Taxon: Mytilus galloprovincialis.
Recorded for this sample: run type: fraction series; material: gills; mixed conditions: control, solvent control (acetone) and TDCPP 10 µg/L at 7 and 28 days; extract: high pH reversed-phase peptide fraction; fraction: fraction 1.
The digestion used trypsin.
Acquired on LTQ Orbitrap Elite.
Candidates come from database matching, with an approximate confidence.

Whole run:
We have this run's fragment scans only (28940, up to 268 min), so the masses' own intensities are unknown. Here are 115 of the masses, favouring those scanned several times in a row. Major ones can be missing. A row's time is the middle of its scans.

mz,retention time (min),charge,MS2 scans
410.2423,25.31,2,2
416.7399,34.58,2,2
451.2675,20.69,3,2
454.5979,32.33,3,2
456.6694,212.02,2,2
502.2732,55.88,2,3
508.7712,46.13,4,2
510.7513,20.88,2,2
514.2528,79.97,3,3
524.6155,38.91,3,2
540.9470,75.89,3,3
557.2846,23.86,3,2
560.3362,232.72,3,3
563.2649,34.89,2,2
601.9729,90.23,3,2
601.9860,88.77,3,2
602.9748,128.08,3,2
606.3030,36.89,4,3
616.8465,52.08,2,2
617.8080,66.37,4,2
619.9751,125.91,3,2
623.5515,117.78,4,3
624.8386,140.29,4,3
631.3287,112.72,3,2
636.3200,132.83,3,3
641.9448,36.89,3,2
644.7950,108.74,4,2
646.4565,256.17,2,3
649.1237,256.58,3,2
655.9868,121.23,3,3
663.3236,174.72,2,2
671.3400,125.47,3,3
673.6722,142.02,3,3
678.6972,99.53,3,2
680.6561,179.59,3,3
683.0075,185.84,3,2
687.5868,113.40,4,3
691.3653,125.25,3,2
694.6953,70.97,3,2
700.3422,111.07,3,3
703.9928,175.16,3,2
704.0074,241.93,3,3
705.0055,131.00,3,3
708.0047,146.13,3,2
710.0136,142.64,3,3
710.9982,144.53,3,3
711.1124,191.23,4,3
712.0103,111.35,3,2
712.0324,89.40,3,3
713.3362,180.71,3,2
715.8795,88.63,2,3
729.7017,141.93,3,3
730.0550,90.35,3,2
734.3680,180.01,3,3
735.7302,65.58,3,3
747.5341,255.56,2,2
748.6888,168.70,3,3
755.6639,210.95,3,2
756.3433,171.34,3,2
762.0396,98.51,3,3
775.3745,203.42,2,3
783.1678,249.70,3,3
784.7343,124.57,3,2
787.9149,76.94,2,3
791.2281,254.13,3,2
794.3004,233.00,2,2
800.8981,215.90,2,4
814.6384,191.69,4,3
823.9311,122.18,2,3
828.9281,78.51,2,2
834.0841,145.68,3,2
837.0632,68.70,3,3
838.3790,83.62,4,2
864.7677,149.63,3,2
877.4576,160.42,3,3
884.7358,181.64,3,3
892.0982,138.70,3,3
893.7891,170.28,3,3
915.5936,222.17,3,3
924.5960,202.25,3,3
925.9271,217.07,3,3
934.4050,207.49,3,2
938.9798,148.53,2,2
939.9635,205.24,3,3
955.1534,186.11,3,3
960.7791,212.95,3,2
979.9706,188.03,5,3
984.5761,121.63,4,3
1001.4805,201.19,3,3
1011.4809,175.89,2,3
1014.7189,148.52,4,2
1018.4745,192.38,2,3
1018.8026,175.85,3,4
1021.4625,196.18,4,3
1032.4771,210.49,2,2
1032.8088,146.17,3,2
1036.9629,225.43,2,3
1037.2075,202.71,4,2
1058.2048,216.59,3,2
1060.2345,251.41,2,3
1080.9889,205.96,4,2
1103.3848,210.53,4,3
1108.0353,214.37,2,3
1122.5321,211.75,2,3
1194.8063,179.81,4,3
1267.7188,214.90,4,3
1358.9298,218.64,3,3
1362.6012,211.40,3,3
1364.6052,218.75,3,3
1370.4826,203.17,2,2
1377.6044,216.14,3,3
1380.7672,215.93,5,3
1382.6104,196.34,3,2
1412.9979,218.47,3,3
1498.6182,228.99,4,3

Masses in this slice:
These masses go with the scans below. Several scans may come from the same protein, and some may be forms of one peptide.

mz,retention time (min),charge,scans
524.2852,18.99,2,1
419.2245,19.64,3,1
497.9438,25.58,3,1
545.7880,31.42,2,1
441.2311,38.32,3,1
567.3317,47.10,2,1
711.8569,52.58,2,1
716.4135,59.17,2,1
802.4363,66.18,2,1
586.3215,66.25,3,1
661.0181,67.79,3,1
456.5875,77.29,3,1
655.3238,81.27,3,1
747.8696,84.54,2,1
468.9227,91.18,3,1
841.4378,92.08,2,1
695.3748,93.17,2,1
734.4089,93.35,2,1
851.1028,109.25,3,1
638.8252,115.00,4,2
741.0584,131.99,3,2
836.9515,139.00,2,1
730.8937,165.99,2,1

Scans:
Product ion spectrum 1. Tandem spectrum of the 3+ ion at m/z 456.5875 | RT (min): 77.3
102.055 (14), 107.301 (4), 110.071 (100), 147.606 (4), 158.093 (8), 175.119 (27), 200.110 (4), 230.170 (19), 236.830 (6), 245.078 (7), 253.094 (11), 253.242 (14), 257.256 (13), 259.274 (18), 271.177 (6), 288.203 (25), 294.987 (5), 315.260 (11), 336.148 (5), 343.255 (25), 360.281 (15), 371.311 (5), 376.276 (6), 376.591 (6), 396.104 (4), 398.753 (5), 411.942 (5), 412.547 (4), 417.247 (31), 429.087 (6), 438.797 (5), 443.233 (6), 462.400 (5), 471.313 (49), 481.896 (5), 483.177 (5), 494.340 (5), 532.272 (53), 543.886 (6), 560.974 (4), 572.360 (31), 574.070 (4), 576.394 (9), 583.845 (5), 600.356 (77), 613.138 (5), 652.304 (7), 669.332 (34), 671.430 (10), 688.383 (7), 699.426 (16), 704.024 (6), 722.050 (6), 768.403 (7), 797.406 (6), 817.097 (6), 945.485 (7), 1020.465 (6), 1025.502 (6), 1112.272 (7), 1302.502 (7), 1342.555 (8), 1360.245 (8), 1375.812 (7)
Putative peptide: (+229.16)-LQEVHDELR, 0.99
Protein: ATP-binding cassette, subfamily F, member 1 (MGAL_10B069685, A0A8B6DG79)
Peaks accounted for: 110.071 [Imm-H], 600.356 [b3], 532.272 [y4], 471.313 [b2], 669.332 [y5], 417.247 [y3], 572.360 [a3], 175.119 [y1], 343.255 [b1], 288.203 [y2], 230.170 [intact tag], 699.426 [b4], 102.055 [Imm-E], 315.260 [a1], 253.094 [internal HD], 671.430 [a4], 158.093 [y1-NH3], 652.304 [y5-NH3], 245.078 [internal DE], 768.403 [y6], 1025.502 [y8], 271.177 [y2-NH3]

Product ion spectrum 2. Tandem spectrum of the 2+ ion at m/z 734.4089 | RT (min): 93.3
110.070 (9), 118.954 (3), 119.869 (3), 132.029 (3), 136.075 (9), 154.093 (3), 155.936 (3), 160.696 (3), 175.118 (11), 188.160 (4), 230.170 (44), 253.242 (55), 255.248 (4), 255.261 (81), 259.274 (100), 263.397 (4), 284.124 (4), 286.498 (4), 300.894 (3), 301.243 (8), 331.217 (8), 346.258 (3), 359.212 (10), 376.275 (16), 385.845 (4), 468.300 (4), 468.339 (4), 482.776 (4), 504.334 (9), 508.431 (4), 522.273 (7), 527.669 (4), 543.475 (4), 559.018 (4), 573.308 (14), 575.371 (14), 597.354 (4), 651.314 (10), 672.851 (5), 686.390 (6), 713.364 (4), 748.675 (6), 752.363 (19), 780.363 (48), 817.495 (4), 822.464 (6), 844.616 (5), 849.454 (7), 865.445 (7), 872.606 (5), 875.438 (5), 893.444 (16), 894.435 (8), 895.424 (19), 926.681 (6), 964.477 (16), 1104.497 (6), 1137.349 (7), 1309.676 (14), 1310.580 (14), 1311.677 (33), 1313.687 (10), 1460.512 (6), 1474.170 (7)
Putative peptide: (+229.16)-EYEEIAQK(+229.16), 0.99
Protein: Dynein heavy chain, axonemal (MGAL_10B002920, A0A8B6BVQ6)
Peaks accounted for: 780.363 [b4], 230.170 [intact tag], 752.363 [a4], 376.275 [y1], 893.444 [b5], 964.477 [b6], 575.371 [y3], 359.212 [b1], 651.314 [b3], 136.075 [Imm-Y], 504.334 [y2], 331.217 [a1], 865.445 [a5], 522.273 [b2], 875.438 [b5-H2O], 817.495 [y5]

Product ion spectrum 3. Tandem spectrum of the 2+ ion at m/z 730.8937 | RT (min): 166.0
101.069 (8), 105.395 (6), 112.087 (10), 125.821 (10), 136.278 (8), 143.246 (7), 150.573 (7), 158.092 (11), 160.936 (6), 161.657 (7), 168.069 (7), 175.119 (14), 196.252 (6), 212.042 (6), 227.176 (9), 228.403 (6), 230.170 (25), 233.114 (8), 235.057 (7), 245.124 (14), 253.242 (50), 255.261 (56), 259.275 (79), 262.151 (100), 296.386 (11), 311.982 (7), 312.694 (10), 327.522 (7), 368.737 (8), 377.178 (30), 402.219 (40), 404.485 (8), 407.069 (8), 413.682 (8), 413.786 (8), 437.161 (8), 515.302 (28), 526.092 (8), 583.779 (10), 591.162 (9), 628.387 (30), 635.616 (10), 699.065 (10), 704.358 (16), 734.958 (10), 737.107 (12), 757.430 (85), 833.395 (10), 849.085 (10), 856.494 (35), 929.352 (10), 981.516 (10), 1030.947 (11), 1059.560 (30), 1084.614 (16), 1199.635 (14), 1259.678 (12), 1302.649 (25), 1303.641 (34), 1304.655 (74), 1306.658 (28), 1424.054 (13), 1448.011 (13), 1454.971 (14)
Putative peptide: (+229.16)-GDILEVLDDSR, 0.99
Protein: Epidermal growth factor receptor kinase substrate 8 (MGAL_10B049922, A0A8B6GL66)
Peaks accounted for: 262.151 [y2], 757.430 [b5], 402.219 [b2], 856.494 [b6], 377.178 [y3], 1059.560 [y9], 628.387 [b4], 515.302 [b3], 230.170 [intact tag], 1084.614 [b8], 704.358 [y6], 245.124 [y2-NH3], 1199.635 [b9], 175.119 [y1], 158.092 [y1-NH3], 833.395 [y7], 112.087 [Imm-R-NH3]

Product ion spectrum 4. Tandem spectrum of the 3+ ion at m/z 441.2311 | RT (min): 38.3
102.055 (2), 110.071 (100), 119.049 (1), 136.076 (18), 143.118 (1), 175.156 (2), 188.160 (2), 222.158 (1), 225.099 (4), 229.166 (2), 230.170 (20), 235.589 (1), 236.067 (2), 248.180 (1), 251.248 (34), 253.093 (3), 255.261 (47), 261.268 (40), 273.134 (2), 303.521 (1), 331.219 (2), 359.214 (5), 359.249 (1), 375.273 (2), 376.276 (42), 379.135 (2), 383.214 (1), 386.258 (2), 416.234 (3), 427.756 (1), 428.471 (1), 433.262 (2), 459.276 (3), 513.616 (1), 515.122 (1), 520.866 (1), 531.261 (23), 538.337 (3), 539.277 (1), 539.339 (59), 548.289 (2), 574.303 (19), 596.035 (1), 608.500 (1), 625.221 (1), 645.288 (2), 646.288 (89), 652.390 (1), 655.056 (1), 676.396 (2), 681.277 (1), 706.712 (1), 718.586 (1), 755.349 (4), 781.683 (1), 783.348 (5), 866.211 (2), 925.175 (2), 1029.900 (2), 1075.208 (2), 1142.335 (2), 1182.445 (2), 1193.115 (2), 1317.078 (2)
Putative peptide: (+229.16)-EGDDHYK(+229.16), 0.99
Protein: Na(+)/H(+) exchange regulatory cofactor NHE-RF1 (MGAL_10B090183, A0A8B6EU84)
Peaks accounted for: 110.071 [Imm-H], 646.288 [b4], 539.339 [y2], 376.276 [y1], 531.261 [b3], 230.170 [intact tag], 136.076 [Imm-Y], 359.214 [b1], 783.348 [b5], 225.099 [internal DH-CO], 755.349 [a5], 416.234 [b2], 253.093 [internal DH], 331.219 [a1], 102.055 [Imm-E], 676.396 [y3], 359.249 [y1-NH3]

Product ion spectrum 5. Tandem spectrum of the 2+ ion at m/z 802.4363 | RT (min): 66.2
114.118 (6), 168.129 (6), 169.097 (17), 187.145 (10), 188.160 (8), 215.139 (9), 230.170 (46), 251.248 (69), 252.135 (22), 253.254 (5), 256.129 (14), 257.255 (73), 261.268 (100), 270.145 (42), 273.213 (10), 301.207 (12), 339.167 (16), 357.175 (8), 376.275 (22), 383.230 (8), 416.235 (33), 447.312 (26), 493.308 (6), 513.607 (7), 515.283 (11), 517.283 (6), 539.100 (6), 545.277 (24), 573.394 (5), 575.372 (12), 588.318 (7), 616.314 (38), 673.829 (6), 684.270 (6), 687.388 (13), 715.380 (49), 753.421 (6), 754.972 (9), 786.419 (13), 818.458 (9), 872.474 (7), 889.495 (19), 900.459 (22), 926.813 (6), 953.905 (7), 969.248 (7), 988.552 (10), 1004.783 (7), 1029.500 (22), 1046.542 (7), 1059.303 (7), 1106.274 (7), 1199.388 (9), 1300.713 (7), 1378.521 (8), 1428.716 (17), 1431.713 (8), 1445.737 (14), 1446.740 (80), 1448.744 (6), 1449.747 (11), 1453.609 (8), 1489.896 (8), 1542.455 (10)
Putative peptide: (+229.16)-ADEAVANEQAK(+229.16), 0.99
Protein: Dynein heavy chain, axonemal (MGAL_10B002920, A0A8B6BVQ6)
Peaks accounted for: 715.380 [b5], 230.170 [intact tag], 616.314 [b4], 416.235 [b2], 447.312 [y2], 545.277 [b3], 900.459 [b7], 1029.500 [b8], 376.275 [y1], 889.495 [y6], 786.419 [b6], 687.388 [y4-NH3], 575.372 [y3], 301.207 [b1], 273.213 [a1], 818.458 [y5], 588.318 [a4], 872.474 [y6-NH3], 517.283 [a3]

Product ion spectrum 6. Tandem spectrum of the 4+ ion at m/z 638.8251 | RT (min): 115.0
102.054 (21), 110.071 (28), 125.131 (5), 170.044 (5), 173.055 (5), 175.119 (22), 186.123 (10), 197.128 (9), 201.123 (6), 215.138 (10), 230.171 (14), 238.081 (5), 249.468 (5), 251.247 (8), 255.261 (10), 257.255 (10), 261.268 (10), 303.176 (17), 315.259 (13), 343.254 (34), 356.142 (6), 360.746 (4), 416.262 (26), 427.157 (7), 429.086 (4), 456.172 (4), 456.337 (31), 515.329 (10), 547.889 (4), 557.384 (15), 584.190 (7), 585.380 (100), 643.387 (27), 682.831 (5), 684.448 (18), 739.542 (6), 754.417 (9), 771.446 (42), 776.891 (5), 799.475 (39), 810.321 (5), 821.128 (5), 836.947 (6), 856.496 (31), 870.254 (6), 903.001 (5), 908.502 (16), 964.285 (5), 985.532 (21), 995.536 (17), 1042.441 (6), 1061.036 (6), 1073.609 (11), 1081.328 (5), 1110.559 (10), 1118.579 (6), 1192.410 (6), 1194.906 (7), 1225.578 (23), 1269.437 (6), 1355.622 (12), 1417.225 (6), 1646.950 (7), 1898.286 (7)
Putative peptide: (+229.16)-IIEVN(+0.98)GENVEDDSHQQVIQR, 0.99
Protein: Na(+)/H(+) exchange regulatory cofactor NHE-RF1 (MGAL_10B090183, A0A8B6EU84)
Peaks accounted for: 585.380 [b3], 771.446 [y6], 799.475 [b5], 343.254 [b1], 856.496 [b6], 456.337 [b2], 110.071 [Imm-H], 643.387 [y5], 416.262 [y3], 175.119 [y1], 985.532 [b7], 102.054 [Imm-E], 684.448 [b4], 303.176 [y2], 995.536 [y8], 908.502 [y7], 557.384 [a3], 230.171 [intact tag], 315.259 [a1], 515.329 [y4], 1110.559 [y9], 754.417 [y6-NH3], 173.055 [internal N(+0.98)G]

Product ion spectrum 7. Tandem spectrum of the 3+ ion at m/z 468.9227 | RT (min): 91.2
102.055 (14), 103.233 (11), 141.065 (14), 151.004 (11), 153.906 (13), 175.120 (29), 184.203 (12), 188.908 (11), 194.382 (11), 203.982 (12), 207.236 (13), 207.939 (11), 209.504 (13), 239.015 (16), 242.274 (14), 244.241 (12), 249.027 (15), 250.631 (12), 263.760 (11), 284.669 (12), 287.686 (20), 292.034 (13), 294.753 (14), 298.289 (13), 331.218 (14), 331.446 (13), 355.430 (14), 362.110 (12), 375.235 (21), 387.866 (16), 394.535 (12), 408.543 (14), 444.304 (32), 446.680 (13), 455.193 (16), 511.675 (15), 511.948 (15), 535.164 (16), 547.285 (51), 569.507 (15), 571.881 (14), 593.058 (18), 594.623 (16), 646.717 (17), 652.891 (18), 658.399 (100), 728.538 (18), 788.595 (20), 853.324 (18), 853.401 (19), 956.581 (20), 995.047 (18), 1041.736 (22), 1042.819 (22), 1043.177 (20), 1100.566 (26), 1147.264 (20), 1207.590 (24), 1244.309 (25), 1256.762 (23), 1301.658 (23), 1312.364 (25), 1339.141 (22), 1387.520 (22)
Putative peptide: (+229.16)-TIVDAEGDVTR, 0.98
Protein: Aldehyde dehydrogenase domain-containing protein (MGAL_10B070901, A0A8B6EUV2)
Peaks accounted for: 658.399 [b4], 547.285 [y5], 444.304 [b2], 175.120 [y1], 375.235 [y3], 102.055 [Imm-E], 331.218 [b1]

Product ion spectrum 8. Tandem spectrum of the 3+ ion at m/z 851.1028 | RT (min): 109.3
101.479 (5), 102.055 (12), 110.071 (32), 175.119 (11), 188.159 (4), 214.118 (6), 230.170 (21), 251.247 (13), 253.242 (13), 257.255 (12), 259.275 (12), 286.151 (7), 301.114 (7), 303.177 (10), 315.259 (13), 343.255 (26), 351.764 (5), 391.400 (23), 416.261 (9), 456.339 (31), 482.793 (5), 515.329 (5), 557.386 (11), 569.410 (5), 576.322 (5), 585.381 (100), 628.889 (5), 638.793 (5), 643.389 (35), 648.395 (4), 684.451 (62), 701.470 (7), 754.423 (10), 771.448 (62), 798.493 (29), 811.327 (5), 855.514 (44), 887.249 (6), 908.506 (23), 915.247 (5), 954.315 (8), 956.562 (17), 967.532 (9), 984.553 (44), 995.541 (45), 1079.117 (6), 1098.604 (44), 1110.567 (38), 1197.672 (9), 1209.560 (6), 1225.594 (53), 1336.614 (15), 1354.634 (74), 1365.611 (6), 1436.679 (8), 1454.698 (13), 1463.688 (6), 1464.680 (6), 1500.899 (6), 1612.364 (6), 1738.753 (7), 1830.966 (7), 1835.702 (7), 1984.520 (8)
Compared with scan 6, this peptide measures about 0.98 Da lighter. Shared peaks include scan 6's y2, y3, y4, y5, y6, y7, y8 and y9. Shifted by that mass: that scan's b5 to 798.493, b6 to 855.514, b7 to 984.553.
Putative peptide: (+229.16)-IIEVNGENVEDDSHQQVIQR, 0.99
Protein: Na(+)/H(+) exchange regulatory cofactor NHE-RF1 (MGAL_10B090183, A0A8B6EU84)
Peaks accounted for: 585.381 [b3], 1354.634 [y11], 684.451 [b4], 771.448 [y6], 1225.594 [y10], 995.541 [y8], 984.553 [b7], 1098.604 [b8], 855.514 [b6], 1110.567 [y9], 643.389 [y5], 110.071 [Imm-H], 456.339 [b2], 798.493 [b5], 343.255 [b1], 908.506 [y7], 230.170 [intact tag], 956.562 [a7], 1336.614 [y11-H2O], 315.259 [a1], 102.055 [Imm-E], 175.119 [y1], 557.386 [a3], 754.423 [y6-NH3], 303.177 [y2], 416.261 [y3], 1197.672 [b9], 967.532 [b7-NH3], 1436.679 [y12-NH3], 301.114 [internal NGE], 286.151 [y2-NH3], 214.118 [internal VN], 515.329 [y4]

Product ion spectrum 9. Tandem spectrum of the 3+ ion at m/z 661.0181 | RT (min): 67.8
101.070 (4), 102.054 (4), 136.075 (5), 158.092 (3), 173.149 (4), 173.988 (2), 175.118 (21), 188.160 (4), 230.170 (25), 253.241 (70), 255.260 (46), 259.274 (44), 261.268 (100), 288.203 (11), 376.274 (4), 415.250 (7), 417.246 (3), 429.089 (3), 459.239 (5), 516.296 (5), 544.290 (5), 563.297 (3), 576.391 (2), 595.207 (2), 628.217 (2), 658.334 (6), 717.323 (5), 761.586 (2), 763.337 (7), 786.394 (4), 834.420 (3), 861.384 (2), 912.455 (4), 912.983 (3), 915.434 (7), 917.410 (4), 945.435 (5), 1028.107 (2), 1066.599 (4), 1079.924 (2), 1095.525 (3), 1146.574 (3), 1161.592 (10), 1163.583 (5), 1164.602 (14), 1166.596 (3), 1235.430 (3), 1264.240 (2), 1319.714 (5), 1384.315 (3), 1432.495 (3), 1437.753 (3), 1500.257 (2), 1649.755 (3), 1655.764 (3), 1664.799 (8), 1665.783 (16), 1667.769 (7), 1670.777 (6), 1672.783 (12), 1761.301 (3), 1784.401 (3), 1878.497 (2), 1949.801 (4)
Putative peptide: (+229.16)-GQENQEYK(+229.16)EELR, 0.90
Protein: Epidermal growth factor receptor kinase substrate 8 (MGAL_10B049922, A0A8B6GL66)
Peaks accounted for: 230.170 [intact tag], 175.118 [y1], 288.203 [y2], 915.434 [b6], 415.250 [b2], 658.334 [b4], 516.296 [a3], 544.290 [b3], 136.075 [Imm-Y], 1066.599 [y6], 786.394 [b5], 102.054 [Imm-E], 101.070 [Imm-Q], 417.246 [y3], 1437.753 [y9], 158.092 [y1-NH3]

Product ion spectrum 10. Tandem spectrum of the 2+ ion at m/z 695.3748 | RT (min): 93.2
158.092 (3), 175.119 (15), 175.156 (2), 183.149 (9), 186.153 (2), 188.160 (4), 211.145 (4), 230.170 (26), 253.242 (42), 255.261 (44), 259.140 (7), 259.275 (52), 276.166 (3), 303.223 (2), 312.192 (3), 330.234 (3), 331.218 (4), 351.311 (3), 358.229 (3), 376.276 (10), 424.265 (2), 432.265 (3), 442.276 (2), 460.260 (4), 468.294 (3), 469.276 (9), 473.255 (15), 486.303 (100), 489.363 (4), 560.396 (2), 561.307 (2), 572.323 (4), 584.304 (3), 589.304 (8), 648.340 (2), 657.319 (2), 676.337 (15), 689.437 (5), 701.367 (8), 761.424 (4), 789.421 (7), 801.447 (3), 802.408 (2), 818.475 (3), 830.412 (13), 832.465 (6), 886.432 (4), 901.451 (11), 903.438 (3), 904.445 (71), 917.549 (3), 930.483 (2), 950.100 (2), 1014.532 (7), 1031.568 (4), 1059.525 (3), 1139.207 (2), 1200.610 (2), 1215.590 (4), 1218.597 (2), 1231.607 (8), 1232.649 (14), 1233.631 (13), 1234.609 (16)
Putative peptide: (+229.16)-TEESLDPITR, 0.99
Protein: Uncharacterized protein (MGAL_10B047309, A0A8B6F7G1)
Peaks accounted for: 486.303 [y4], 904.445 [b6], 230.170 [intact tag], 676.337 [b4], 175.119 [y1], 469.276 [y4-NH3], 183.149 [internal PI-CO], 589.304 [b3], 259.140 [y2-NH3], 789.421 [b5], 331.218 [b1], 761.424 [a5], 460.260 [b2], 211.145 [internal PI], 886.432 [b6-H2O], 312.192 [internal PIT], 1059.525 [y9], 584.304 [y5-NH3], 801.447 [y7], 158.092 [y1-NH3], 432.265 [a2], 468.294 [y4-H2O], 276.166 [y2], 648.340 [a4], 561.307 [a3], 303.223 [a1], 930.483 [y8]
Likely co-fragmented peptide: (+229.16)-QDVEEAIK(+229.16) (2+, m/z 695.40): 376.276 [y1], 473.255 [b2], 489.363 [y2], 560.396 [y3], 572.323 [b3], 689.437 [y4], 701.367 [b4], 830.412 [b5], 901.451 [b6], 917.549 [y6], 1014.532 [b7]

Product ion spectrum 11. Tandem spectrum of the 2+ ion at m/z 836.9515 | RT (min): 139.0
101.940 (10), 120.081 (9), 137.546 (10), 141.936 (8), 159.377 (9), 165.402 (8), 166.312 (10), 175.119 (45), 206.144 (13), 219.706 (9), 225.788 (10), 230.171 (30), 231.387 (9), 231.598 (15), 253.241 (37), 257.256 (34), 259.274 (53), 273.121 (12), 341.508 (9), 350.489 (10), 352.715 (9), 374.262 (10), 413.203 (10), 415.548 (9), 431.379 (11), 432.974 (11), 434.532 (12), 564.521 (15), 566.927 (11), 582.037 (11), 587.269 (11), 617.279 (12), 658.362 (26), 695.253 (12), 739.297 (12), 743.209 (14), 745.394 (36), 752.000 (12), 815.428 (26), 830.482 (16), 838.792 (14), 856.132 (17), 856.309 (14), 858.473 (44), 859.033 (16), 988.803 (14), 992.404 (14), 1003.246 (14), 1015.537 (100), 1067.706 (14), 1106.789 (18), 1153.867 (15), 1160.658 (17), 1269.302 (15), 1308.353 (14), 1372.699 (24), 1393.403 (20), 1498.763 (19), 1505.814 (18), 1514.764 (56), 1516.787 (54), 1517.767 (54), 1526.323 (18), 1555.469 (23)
Putative peptide: (+229.16)-ALEDSIPVSELDR, 0.65
Protein: Centrosomal protein CEP290 (MGAL_10B055993, A0A8B6BZW1), if the peptide is right
Peaks accounted for: 1015.537 [y9], 175.119 [y1], 858.473 [b6], 745.394 [b5], 230.171 [intact tag], 815.428 [y7], 658.362 [b4], 1372.699 [y12], 830.482 [a6], 273.121 [y2-NH3], 413.203 [internal DSIP]

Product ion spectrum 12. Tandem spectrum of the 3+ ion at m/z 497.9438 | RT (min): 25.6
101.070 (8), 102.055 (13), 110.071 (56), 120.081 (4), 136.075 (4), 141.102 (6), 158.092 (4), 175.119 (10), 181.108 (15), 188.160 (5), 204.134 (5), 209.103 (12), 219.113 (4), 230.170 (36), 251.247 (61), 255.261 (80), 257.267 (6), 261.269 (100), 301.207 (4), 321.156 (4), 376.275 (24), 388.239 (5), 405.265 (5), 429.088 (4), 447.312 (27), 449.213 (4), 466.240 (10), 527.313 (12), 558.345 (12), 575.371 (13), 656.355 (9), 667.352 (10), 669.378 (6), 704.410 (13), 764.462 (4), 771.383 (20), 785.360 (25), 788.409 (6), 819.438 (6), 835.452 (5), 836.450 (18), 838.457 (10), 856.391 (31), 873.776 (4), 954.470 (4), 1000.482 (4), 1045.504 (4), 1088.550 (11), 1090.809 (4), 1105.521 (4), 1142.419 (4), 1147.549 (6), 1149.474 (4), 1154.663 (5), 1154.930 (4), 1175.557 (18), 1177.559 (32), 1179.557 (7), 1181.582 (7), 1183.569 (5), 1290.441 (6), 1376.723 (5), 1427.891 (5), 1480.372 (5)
Putative peptide: (+229.16)-ASREDEQAK(+229.16), 0.99
Protein: Cilia- and flagella-associated protein 70 (MGAL_10B035519, A0A8B6DL90)
Peaks accounted for: 230.170 [intact tag], 447.312 [y2], 376.275 [y1], 771.383 [b5-NH3], 704.410 [y4], 102.055 [Imm-E], 575.371 [y3], 527.313 [b3-NH3], 558.345 [y3-NH3], 656.355 [b4-NH3], 101.070 [Imm-Q], 788.409 [b5], 819.438 [y5], 388.239 [b2], 301.207 [b1], 1045.504 [b7]

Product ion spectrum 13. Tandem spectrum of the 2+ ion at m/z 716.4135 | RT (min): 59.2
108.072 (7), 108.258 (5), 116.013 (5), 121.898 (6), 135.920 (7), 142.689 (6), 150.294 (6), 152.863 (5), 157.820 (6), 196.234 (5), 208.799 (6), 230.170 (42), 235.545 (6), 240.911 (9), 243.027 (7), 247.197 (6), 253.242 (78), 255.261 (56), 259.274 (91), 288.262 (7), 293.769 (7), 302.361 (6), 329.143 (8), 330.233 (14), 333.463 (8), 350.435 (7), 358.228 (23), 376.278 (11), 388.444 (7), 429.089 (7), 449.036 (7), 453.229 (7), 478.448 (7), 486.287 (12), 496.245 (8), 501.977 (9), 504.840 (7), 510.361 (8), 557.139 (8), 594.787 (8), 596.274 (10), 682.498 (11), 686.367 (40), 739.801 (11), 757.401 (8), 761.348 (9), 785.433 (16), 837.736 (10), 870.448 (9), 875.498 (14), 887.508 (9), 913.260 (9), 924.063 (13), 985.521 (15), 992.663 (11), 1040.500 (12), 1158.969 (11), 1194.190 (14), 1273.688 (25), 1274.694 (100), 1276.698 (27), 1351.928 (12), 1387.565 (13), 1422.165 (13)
Putative peptide: (+229.16)-QQAEVEAAK(+229.16), 0.90
Protein: Vacuolar protein sorting-associated protein 13A/C (MGAL_10B070249, A0A8B6GML2)
Peaks accounted for: 230.170 [intact tag], 686.367 [b4], 358.228 [b1], 785.433 [b5], 985.521 [b7], 330.233 [a1], 875.498 [y6], 486.287 [b2], 376.278 [y1]

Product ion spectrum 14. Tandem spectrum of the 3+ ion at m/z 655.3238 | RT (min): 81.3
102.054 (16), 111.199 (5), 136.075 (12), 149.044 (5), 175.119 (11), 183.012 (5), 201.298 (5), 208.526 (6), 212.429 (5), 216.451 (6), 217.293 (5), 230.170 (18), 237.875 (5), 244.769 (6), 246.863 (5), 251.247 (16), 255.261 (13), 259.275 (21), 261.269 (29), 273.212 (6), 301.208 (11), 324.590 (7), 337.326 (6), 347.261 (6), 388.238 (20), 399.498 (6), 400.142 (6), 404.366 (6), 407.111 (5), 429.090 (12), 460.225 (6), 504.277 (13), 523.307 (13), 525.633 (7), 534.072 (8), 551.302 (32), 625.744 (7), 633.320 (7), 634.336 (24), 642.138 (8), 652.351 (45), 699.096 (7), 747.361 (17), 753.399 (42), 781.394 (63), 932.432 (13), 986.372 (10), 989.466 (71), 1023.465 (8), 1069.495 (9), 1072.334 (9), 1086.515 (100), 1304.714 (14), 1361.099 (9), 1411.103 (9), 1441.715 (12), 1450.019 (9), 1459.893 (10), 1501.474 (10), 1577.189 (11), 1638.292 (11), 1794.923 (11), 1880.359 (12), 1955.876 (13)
Putative peptide: (+229.16)-ASYTEPPGGQNESLER, 0.99
Protein: Epidermal growth factor receptor kinase substrate 8 (MGAL_10B049922, A0A8B6GL66)
Peaks accounted for: 1086.515 [y10], 989.466 [y9], 781.394 [b5], 652.351 [b4], 753.399 [a5], 551.302 [b3], 634.336 [b4-H2O], 388.238 [b2], 230.170 [intact tag], 747.361 [y6], 102.054 [Imm-E], 504.277 [y4], 932.432 [y8], 523.307 [a3], 136.075 [Imm-Y], 301.208 [b1], 175.119 [y1], 1069.495 [y10-NH3], 633.320 [y5], 273.212 [a1]

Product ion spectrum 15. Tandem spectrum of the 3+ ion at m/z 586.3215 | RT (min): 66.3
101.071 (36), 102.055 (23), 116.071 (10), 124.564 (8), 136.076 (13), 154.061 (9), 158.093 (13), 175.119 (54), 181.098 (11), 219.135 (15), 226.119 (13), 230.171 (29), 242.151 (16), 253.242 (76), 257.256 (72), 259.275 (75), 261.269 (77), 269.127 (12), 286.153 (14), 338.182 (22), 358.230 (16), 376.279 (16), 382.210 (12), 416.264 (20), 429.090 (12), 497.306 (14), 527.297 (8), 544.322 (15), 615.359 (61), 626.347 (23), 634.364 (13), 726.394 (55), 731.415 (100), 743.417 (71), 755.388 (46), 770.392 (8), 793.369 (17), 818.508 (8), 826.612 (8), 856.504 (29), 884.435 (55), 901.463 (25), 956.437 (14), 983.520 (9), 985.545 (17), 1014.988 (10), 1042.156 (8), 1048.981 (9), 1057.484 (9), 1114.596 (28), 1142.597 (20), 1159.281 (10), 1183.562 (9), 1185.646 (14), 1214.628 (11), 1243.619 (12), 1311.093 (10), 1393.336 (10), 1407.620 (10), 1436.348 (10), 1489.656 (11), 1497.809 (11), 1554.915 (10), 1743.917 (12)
Putative peptide: (+229.16)-QREEEIQAQLQR, 0.99
Protein: EDR1/CTR1/ARMC3-like peptidase-like domain-containing protein (MGAL_10B053277, A0A8B6FWK6)
Peaks accounted for: 743.417 [y6], 615.359 [y5], 884.435 [b5-NH3], 726.394 [y6-NH3], 175.119 [y1], 755.388 [b4-NH3], 101.071 [Imm-Q], 230.171 [intact tag], 856.504 [y7], 1114.596 [y9], 901.463 [b5], 102.055 [Imm-E], 626.347 [b3-NH3], 416.264 [y3], 1142.597 [b7], 985.545 [y8], 358.230 [b1], 544.322 [y4], 497.306 [b2-NH3], 286.153 [y2-NH3], 158.093 [y1-NH3], 1243.619 [y10], 527.297 [y4-NH3]

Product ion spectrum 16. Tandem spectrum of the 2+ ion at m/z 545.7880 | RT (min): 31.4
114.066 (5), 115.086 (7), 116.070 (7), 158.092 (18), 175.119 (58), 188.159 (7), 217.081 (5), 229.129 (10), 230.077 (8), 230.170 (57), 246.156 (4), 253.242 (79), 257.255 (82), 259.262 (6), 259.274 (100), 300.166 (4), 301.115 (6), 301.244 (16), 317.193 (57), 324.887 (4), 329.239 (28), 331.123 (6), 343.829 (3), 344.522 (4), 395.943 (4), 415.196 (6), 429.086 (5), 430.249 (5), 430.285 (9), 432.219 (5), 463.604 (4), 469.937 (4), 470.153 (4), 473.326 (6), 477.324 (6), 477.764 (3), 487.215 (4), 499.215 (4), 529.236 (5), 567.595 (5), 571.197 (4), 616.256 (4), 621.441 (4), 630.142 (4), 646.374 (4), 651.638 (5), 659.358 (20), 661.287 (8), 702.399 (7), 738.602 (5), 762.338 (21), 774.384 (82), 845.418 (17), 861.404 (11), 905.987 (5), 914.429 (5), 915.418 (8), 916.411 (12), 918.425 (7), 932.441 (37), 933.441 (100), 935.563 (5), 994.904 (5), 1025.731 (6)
Putative peptide: (+229.16)-VTDNDAAR, 0.99
Protein: DUF1772 domain-containing protein (MGAL_10B046894, A0A8B6G0D4)
Peaks accounted for: 774.384 [b5], 175.119 [y1], 317.193 [y3], 230.170 [intact tag], 329.239 [b1], 762.338 [y7], 659.358 [b4], 158.092 [y1-NH3], 845.418 [b6], 301.244 [a1], 229.129 [y2-NH3], 430.285 [b2], 661.287 [y6], 331.123 [internal TDN], 415.196 [y4-NH3], 301.115 [internal NDA], 432.219 [y4], 529.236 [y5-NH3], 300.166 [y3-NH3], 246.156 [y2]

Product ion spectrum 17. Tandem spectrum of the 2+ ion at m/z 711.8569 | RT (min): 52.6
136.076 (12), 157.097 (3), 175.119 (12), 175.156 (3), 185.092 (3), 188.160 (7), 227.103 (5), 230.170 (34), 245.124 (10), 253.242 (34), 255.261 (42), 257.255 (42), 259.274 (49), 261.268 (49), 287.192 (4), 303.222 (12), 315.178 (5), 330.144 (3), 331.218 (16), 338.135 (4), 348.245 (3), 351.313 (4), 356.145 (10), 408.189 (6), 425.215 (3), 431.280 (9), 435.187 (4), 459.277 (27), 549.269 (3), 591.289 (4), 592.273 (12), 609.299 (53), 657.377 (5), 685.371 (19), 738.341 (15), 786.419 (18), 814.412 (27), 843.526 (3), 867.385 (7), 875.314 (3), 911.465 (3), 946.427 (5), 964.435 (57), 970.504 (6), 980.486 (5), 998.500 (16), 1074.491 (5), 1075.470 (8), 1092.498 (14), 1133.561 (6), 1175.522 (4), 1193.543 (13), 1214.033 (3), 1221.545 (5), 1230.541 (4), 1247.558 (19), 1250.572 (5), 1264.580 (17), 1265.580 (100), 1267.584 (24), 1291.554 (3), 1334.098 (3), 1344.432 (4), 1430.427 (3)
Putative peptide: (+229.16)-TQPEEPSYSR, 0.99
Protein: Epidermal growth factor receptor kinase substrate 8 (MGAL_10B049922, A0A8B6GL66)
Peaks accounted for: 964.435 [y8], 609.299 [y5], 230.170 [intact tag], 814.412 [b5], 459.277 [b2], 685.371 [b4], 786.419 [a5], 998.500 [b7], 331.218 [b1], 738.341 [y6], 1092.498 [y9], 303.222 [a1], 592.273 [y5-NH3], 175.119 [y1], 136.076 [Imm-Y], 245.124 [y2-NH3], 356.145 [internal PEE], 431.280 [a2], 1075.470 [y9-NH3], 867.385 [y7], 408.189 [y3-NH3], 970.504 [a7], 1074.491 [y9-H2O], 657.377 [a4], 980.486 [b7-H2O], 946.427 [y8-H2O], 338.135 [internal SYS], 591.289 [y5-H2O], 435.187 [internal PSYS], 911.465 [b6], 425.215 [y3]

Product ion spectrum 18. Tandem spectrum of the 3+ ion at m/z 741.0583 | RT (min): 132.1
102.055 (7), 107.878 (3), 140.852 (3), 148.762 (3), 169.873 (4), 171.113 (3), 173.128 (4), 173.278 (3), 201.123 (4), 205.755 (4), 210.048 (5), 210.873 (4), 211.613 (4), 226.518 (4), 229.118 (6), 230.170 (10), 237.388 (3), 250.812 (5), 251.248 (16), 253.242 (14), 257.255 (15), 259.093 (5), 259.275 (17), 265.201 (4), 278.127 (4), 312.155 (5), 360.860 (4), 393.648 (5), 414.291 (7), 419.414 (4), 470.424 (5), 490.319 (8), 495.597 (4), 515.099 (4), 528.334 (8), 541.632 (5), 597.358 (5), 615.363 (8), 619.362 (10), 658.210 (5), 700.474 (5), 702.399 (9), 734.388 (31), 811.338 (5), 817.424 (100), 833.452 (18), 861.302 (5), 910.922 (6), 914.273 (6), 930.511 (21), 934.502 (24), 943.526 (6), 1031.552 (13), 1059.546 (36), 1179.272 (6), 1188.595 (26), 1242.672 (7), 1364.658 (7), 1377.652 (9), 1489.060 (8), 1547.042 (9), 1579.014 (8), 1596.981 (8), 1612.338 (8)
Putative peptide: (+229.16)-LANSSDLEEVTVDENK(+229.16), 0.99
Protein: Transaldolase (MGAL_10B014335, A0A8B6FQW6)
Peaks accounted for: 817.424 [b6], 1059.546 [b8], 734.388 [y4], 1188.595 [b9], 934.502 [y6], 930.511 [b7], 833.452 [y5], 1031.552 [a8], 619.362 [y3], 230.170 [intact tag], 702.399 [b5], 490.319 [y2], 528.334 [b3], 615.363 [b4], 414.291 [b2], 102.055 [Imm-E], 229.118 [internal DL], 597.358 [b4-H2O], 259.093 [internal EE], 201.123 [internal VT], 173.128 [internal VT-CO]

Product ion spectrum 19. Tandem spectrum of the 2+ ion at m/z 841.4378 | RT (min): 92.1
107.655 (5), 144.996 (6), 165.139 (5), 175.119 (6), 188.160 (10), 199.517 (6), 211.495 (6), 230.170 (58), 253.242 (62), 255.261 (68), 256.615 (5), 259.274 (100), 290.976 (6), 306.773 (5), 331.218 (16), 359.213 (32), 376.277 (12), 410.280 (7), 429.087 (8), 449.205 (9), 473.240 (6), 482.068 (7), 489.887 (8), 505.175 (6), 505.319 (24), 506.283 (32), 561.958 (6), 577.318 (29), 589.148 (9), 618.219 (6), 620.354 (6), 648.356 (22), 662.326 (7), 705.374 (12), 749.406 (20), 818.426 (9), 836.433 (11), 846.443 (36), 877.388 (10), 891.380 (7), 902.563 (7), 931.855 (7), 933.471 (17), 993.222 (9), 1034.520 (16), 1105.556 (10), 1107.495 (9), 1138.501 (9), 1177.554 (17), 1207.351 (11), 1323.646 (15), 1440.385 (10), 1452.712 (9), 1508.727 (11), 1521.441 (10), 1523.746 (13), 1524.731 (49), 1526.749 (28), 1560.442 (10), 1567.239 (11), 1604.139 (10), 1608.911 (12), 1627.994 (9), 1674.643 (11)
Putative peptide: (+229.16)-EFAATSPEDEK(+229.16), 0.99
Protein: Protein N-terminal asparagine amidohydrolase (MGAL_10B020285, A0A8B6F376)
Peaks accounted for: 230.170 [intact tag], 846.443 [y5], 359.213 [b1], 506.283 [b2], 577.318 [b3], 505.319 [y2], 648.356 [b4], 749.406 [b5], 933.471 [b7], 1177.554 [b9], 331.218 [a1], 1034.520 [y7], 1323.646 [y10], 376.277 [y1], 836.433 [b6], 1105.556 [y8], 818.426 [b6-H2O], 662.326 [y10^2+], 620.354 [y3]

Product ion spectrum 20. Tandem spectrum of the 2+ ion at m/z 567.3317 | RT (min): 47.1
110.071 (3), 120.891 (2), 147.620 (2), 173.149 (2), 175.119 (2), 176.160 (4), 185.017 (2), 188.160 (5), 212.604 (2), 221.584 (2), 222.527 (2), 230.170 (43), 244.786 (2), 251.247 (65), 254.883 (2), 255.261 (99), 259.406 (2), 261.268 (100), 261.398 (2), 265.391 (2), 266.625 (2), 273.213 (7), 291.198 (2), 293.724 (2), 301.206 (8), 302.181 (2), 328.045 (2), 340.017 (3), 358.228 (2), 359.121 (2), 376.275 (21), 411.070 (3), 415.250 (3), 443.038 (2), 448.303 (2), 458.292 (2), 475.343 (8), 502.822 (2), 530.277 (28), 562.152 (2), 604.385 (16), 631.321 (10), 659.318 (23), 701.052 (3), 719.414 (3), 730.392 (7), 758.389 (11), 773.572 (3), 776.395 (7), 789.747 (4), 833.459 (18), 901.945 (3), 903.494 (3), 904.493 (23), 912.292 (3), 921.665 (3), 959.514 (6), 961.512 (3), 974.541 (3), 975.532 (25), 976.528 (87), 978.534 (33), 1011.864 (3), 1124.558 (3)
Putative peptide: (+229.16)-AGGDEVK(+229.16), 0.99
Protein: Na(+)/H(+) exchange regulatory cofactor NHE-RF1 (MGAL_10B090183, A0A8B6EU84)
Peaks accounted for: 230.170 [intact tag], 530.277 [b4], 659.318 [b5], 376.275 [y1], 833.459 [y6], 604.385 [y3], 758.389 [b6], 631.321 [a5], 475.343 [y2], 301.206 [b1], 730.392 [a6], 273.213 [a1], 415.250 [b3], 719.414 [y4], 358.228 [b2]

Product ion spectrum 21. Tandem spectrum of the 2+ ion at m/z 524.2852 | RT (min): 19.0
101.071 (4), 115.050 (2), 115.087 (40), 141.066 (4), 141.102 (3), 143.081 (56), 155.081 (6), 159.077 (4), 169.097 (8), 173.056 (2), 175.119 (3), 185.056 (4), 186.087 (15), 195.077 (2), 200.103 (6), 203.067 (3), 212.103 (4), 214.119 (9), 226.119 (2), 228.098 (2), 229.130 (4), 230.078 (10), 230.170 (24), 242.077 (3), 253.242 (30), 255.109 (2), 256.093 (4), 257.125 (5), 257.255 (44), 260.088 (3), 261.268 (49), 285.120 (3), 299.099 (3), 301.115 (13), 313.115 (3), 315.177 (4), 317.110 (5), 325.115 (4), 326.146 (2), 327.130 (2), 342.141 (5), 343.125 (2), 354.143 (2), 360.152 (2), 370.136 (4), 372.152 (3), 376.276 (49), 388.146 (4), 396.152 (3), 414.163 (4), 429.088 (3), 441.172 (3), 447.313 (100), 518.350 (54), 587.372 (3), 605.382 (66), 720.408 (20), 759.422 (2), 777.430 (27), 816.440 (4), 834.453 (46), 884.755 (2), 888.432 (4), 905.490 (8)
Putative peptide: AAAGGDSAAK(+229.16), 0.99
Protein: Uncharacterized protein (MGAL_10B073711, A0A8B6FF45)
Peaks accounted for: 447.313 [y2], 605.382 [y4], 143.081 [b2], 518.350 [y3], 376.276 [y1], 834.453 [y7], 115.087 [a2], 777.430 [y6], 230.170 [intact tag], 720.408 [y5], 186.087 [internal AGG], 301.115 [internal AGGD], 230.078 [internal GGD], 214.119 [b3], 905.490 [y8], 200.103 [internal AAG], 257.125 [internal AAGG], 317.110 [internal GGDS], 159.077 [internal SA], 816.440 [y7-H2O], 185.056 [internal DS-H2O], 141.066 [internal SA-H2O], 260.088 [internal GDS], 587.372 [y4-H2O], 203.067 [internal DS], 242.077 [internal GDS-H2O], 173.056 [internal GD], 115.050 [internal GG], 759.422 [y6-H2O]

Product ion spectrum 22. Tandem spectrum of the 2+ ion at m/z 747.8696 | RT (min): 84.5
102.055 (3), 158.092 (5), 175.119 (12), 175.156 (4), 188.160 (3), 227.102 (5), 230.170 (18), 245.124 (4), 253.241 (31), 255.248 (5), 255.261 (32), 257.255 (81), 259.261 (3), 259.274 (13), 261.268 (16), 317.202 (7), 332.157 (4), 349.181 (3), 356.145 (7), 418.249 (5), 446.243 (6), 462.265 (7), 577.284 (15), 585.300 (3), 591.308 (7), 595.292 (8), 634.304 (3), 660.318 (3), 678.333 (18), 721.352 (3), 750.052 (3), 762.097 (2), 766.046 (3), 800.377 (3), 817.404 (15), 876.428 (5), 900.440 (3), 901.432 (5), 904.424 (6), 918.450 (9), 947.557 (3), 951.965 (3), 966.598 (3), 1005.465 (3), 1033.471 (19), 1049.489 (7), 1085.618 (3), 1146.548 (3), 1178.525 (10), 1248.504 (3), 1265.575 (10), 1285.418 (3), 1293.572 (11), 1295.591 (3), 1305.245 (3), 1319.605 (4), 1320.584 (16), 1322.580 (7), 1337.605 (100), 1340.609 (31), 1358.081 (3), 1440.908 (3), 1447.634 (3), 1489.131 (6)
Putative peptide: (+229.16)-SEMTPEELSSR, 0.99
Protein: a variant or close relative of Small nuclear ribonucleoprotein Sm D2 (MGAL_10B054381, A0A8B6F648)
Peaks accounted for: 1033.471 [b7], 678.333 [b4], 230.170 [intact tag], 577.284 [b3], 817.404 [y7], 175.119 [y1], 1178.525 [y10], 918.450 [y8], 317.202 [b1], 1049.489 [y9], 356.145 [internal PEE], 462.265 [y4], 591.308 [y5], 904.424 [b6], 446.243 [b2], 901.432 [y8-NH3], 418.249 [a2], 158.092 [y1-NH3], 876.428 [a6], 245.124 [y2-NH3], 332.157 [y3-NH3], 800.377 [y7-NH3], 1146.548 [b8], 660.318 [b4-H2O], 102.055 [Imm-E], 900.440 [y8-H2O], 349.181 [y3]

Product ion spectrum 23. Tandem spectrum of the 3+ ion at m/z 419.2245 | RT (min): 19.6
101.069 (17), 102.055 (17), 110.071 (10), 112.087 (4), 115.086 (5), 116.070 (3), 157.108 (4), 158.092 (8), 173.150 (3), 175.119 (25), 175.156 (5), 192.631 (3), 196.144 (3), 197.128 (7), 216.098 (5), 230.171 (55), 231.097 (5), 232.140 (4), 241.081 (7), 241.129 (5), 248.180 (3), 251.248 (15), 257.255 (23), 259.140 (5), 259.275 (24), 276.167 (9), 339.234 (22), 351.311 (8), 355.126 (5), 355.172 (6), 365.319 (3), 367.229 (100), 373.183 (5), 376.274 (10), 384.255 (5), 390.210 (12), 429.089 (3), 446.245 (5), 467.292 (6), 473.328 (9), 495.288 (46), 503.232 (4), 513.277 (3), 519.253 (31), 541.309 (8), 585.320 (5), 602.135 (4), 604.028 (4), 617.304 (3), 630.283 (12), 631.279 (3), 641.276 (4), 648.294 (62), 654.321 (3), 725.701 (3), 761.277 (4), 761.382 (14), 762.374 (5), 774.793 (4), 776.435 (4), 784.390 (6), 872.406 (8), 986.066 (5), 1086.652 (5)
Putative peptide: (+229.16)-HQIEENTR, 0.99
Protein: Epidermal growth factor receptor kinase substrate 8 (MGAL_10B049922, A0A8B6GL66)
Peaks accounted for: 367.229 [b1], 648.294 [y5], 230.171 [intact tag], 495.288 [b2], 519.253 [y4], 175.119 [y1], 339.234 [a1], 102.055 [Imm-E], 101.069 [Imm-Q], 761.382 [y6], 630.283 [y5-H2O], 390.210 [y3], 110.071 [Imm-H], 276.167 [y2], 158.092 [y1-NH3], 872.406 [y7-NH3], 467.292 [a2], 259.140 [y2-NH3], 216.098 [internal NT], 373.183 [y3-NH3], 112.087 [Imm-R-NH3], 157.108 [y1-H2O]

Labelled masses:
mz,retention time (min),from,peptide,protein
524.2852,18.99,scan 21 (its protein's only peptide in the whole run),AAAGGDSAAK(+229.16),Uncharacterized protein (A0A8B6FF45) (rests on one peptide)
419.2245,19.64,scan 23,(+229.16)-HQIEENTR,Epidermal growth factor receptor kinase substrate 8 (A0A8B6GL66)
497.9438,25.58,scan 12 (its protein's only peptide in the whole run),(+229.16)-ASREDEQAK(+229.16),Cilia- and flagella-associated protein 70 (A0A8B6DL90) (rests on one peptide)
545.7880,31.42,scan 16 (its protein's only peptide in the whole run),(+229.16)-VTDNDAAR,DUF1772 domain-containing protein (A0A8B6G0D4) (rests on one peptide)
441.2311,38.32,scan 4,(+229.16)-EGDDHYK(+229.16),Na(+)/H(+) exchange regulatory cofactor NHE-RF1 (A0A8B6EU84)
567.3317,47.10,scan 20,(+229.16)-AGGDEVK(+229.16),Na(+)/H(+) exchange regulatory cofactor NHE-RF1 (A0A8B6EU84)
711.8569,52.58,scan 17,(+229.16)-TQPEEPSYSR,Epidermal growth factor receptor kinase substrate 8 (A0A8B6GL66)
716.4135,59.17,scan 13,(+229.16)-QQAEVEAAK(+229.16),Vacuolar protein sorting-associated protein 13A/C (A0A8B6GML2)
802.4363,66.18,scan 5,(+229.16)-ADEAVANEQAK(+229.16),"Dynein heavy chain, axonemal (A0A8B6BVQ6)"
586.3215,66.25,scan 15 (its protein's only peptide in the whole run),(+229.16)-QREEEIQAQLQR,EDR1/CTR1/ARMC3-like peptidase-like domain-containing protein (A0A8B6FWK6) (rests on one peptide)
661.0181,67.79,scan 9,(+229.16)-GQENQEYK(+229.16)EELR,Epidermal growth factor receptor kinase substrate 8 (A0A8B6GL66)
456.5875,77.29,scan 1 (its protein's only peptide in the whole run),(+229.16)-LQEVHDELR,"ATP-binding cassette, subfamily F, member 1 (A0A8B6DG79) (rests on one peptide)"
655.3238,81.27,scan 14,(+229.16)-ASYTEPPGGQNESLER,Epidermal growth factor receptor kinase substrate 8 (A0A8B6GL66)
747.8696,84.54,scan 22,(+229.16)-SEMTPEELSSR,a variant or close relative of Small nuclear ribonucleoprotein Sm D2 (A0A8B6F648)
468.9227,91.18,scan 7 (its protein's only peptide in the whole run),(+229.16)-TIVDAEGDVTR,Aldehyde dehydrogenase domain-containing protein (A0A8B6EUV2) (rests on one peptide)
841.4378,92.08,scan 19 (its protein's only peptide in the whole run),(+229.16)-EFAATSPEDEK(+229.16),Protein N-terminal asparagine amidohydrolase (A0A8B6F376) (rests on one peptide)
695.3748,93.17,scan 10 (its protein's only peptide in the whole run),(+229.16)-TEESLDPITR,Uncharacterized protein (A0A8B6F7G1) (rests on one peptide)
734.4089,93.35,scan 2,(+229.16)-EYEEIAQK(+229.16),"Dynein heavy chain, axonemal (A0A8B6BVQ6)"
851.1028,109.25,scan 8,(+229.16)-IIEVNGENVEDDSHQQVIQR,Na(+)/H(+) exchange regulatory cofactor NHE-RF1 (A0A8B6EU84)
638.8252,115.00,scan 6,(+229.16)-IIEVN(+0.98)GENVEDDSHQQVIQR,Na(+)/H(+) exchange regulatory cofactor NHE-RF1 (A0A8B6EU84)
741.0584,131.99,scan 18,(+229.16)-LANSSDLEEVTVDENK(+229.16),Transaldolase (A0A8B6FQW6)
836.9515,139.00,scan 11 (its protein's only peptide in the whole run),(+229.16)-ALEDSIPVSELDR (uncertain),"Centrosomal protein CEP290 (A0A8B6BZW1), if the peptide is right (rests on one peptide)"
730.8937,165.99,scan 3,(+229.16)-GDILEVLDDSR,Epidermal growth factor receptor kinase substrate 8 (A0A8B6GL66)

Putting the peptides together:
- Scans 2 and 5: 2 peptides of Dynein heavy chain, axonemal (MGAL_10B002920, A0A8B6BVQ6). These scans cover residues 578-585 and 2637-2647 of its 3340 residues.
- Scans 3, 9, 14, 17 and 23: 5 peptides of Epidermal growth factor receptor kinase substrate 8 (MGAL_10B049922, A0A8B6GL66). These scans cover residues 295-310, 499-506, 554-563, 646-657 and 683-693 of its 759 residues.
- Scans 4, 6, 8 and 20: 3 peptides of Na(+)/H(+) exchange regulatory cofactor NHE-RF1 (MGAL_10B090183, A0A8B6EU84). These scans cover residues 81-87, 279-285 and 383-402 of its 531 residues.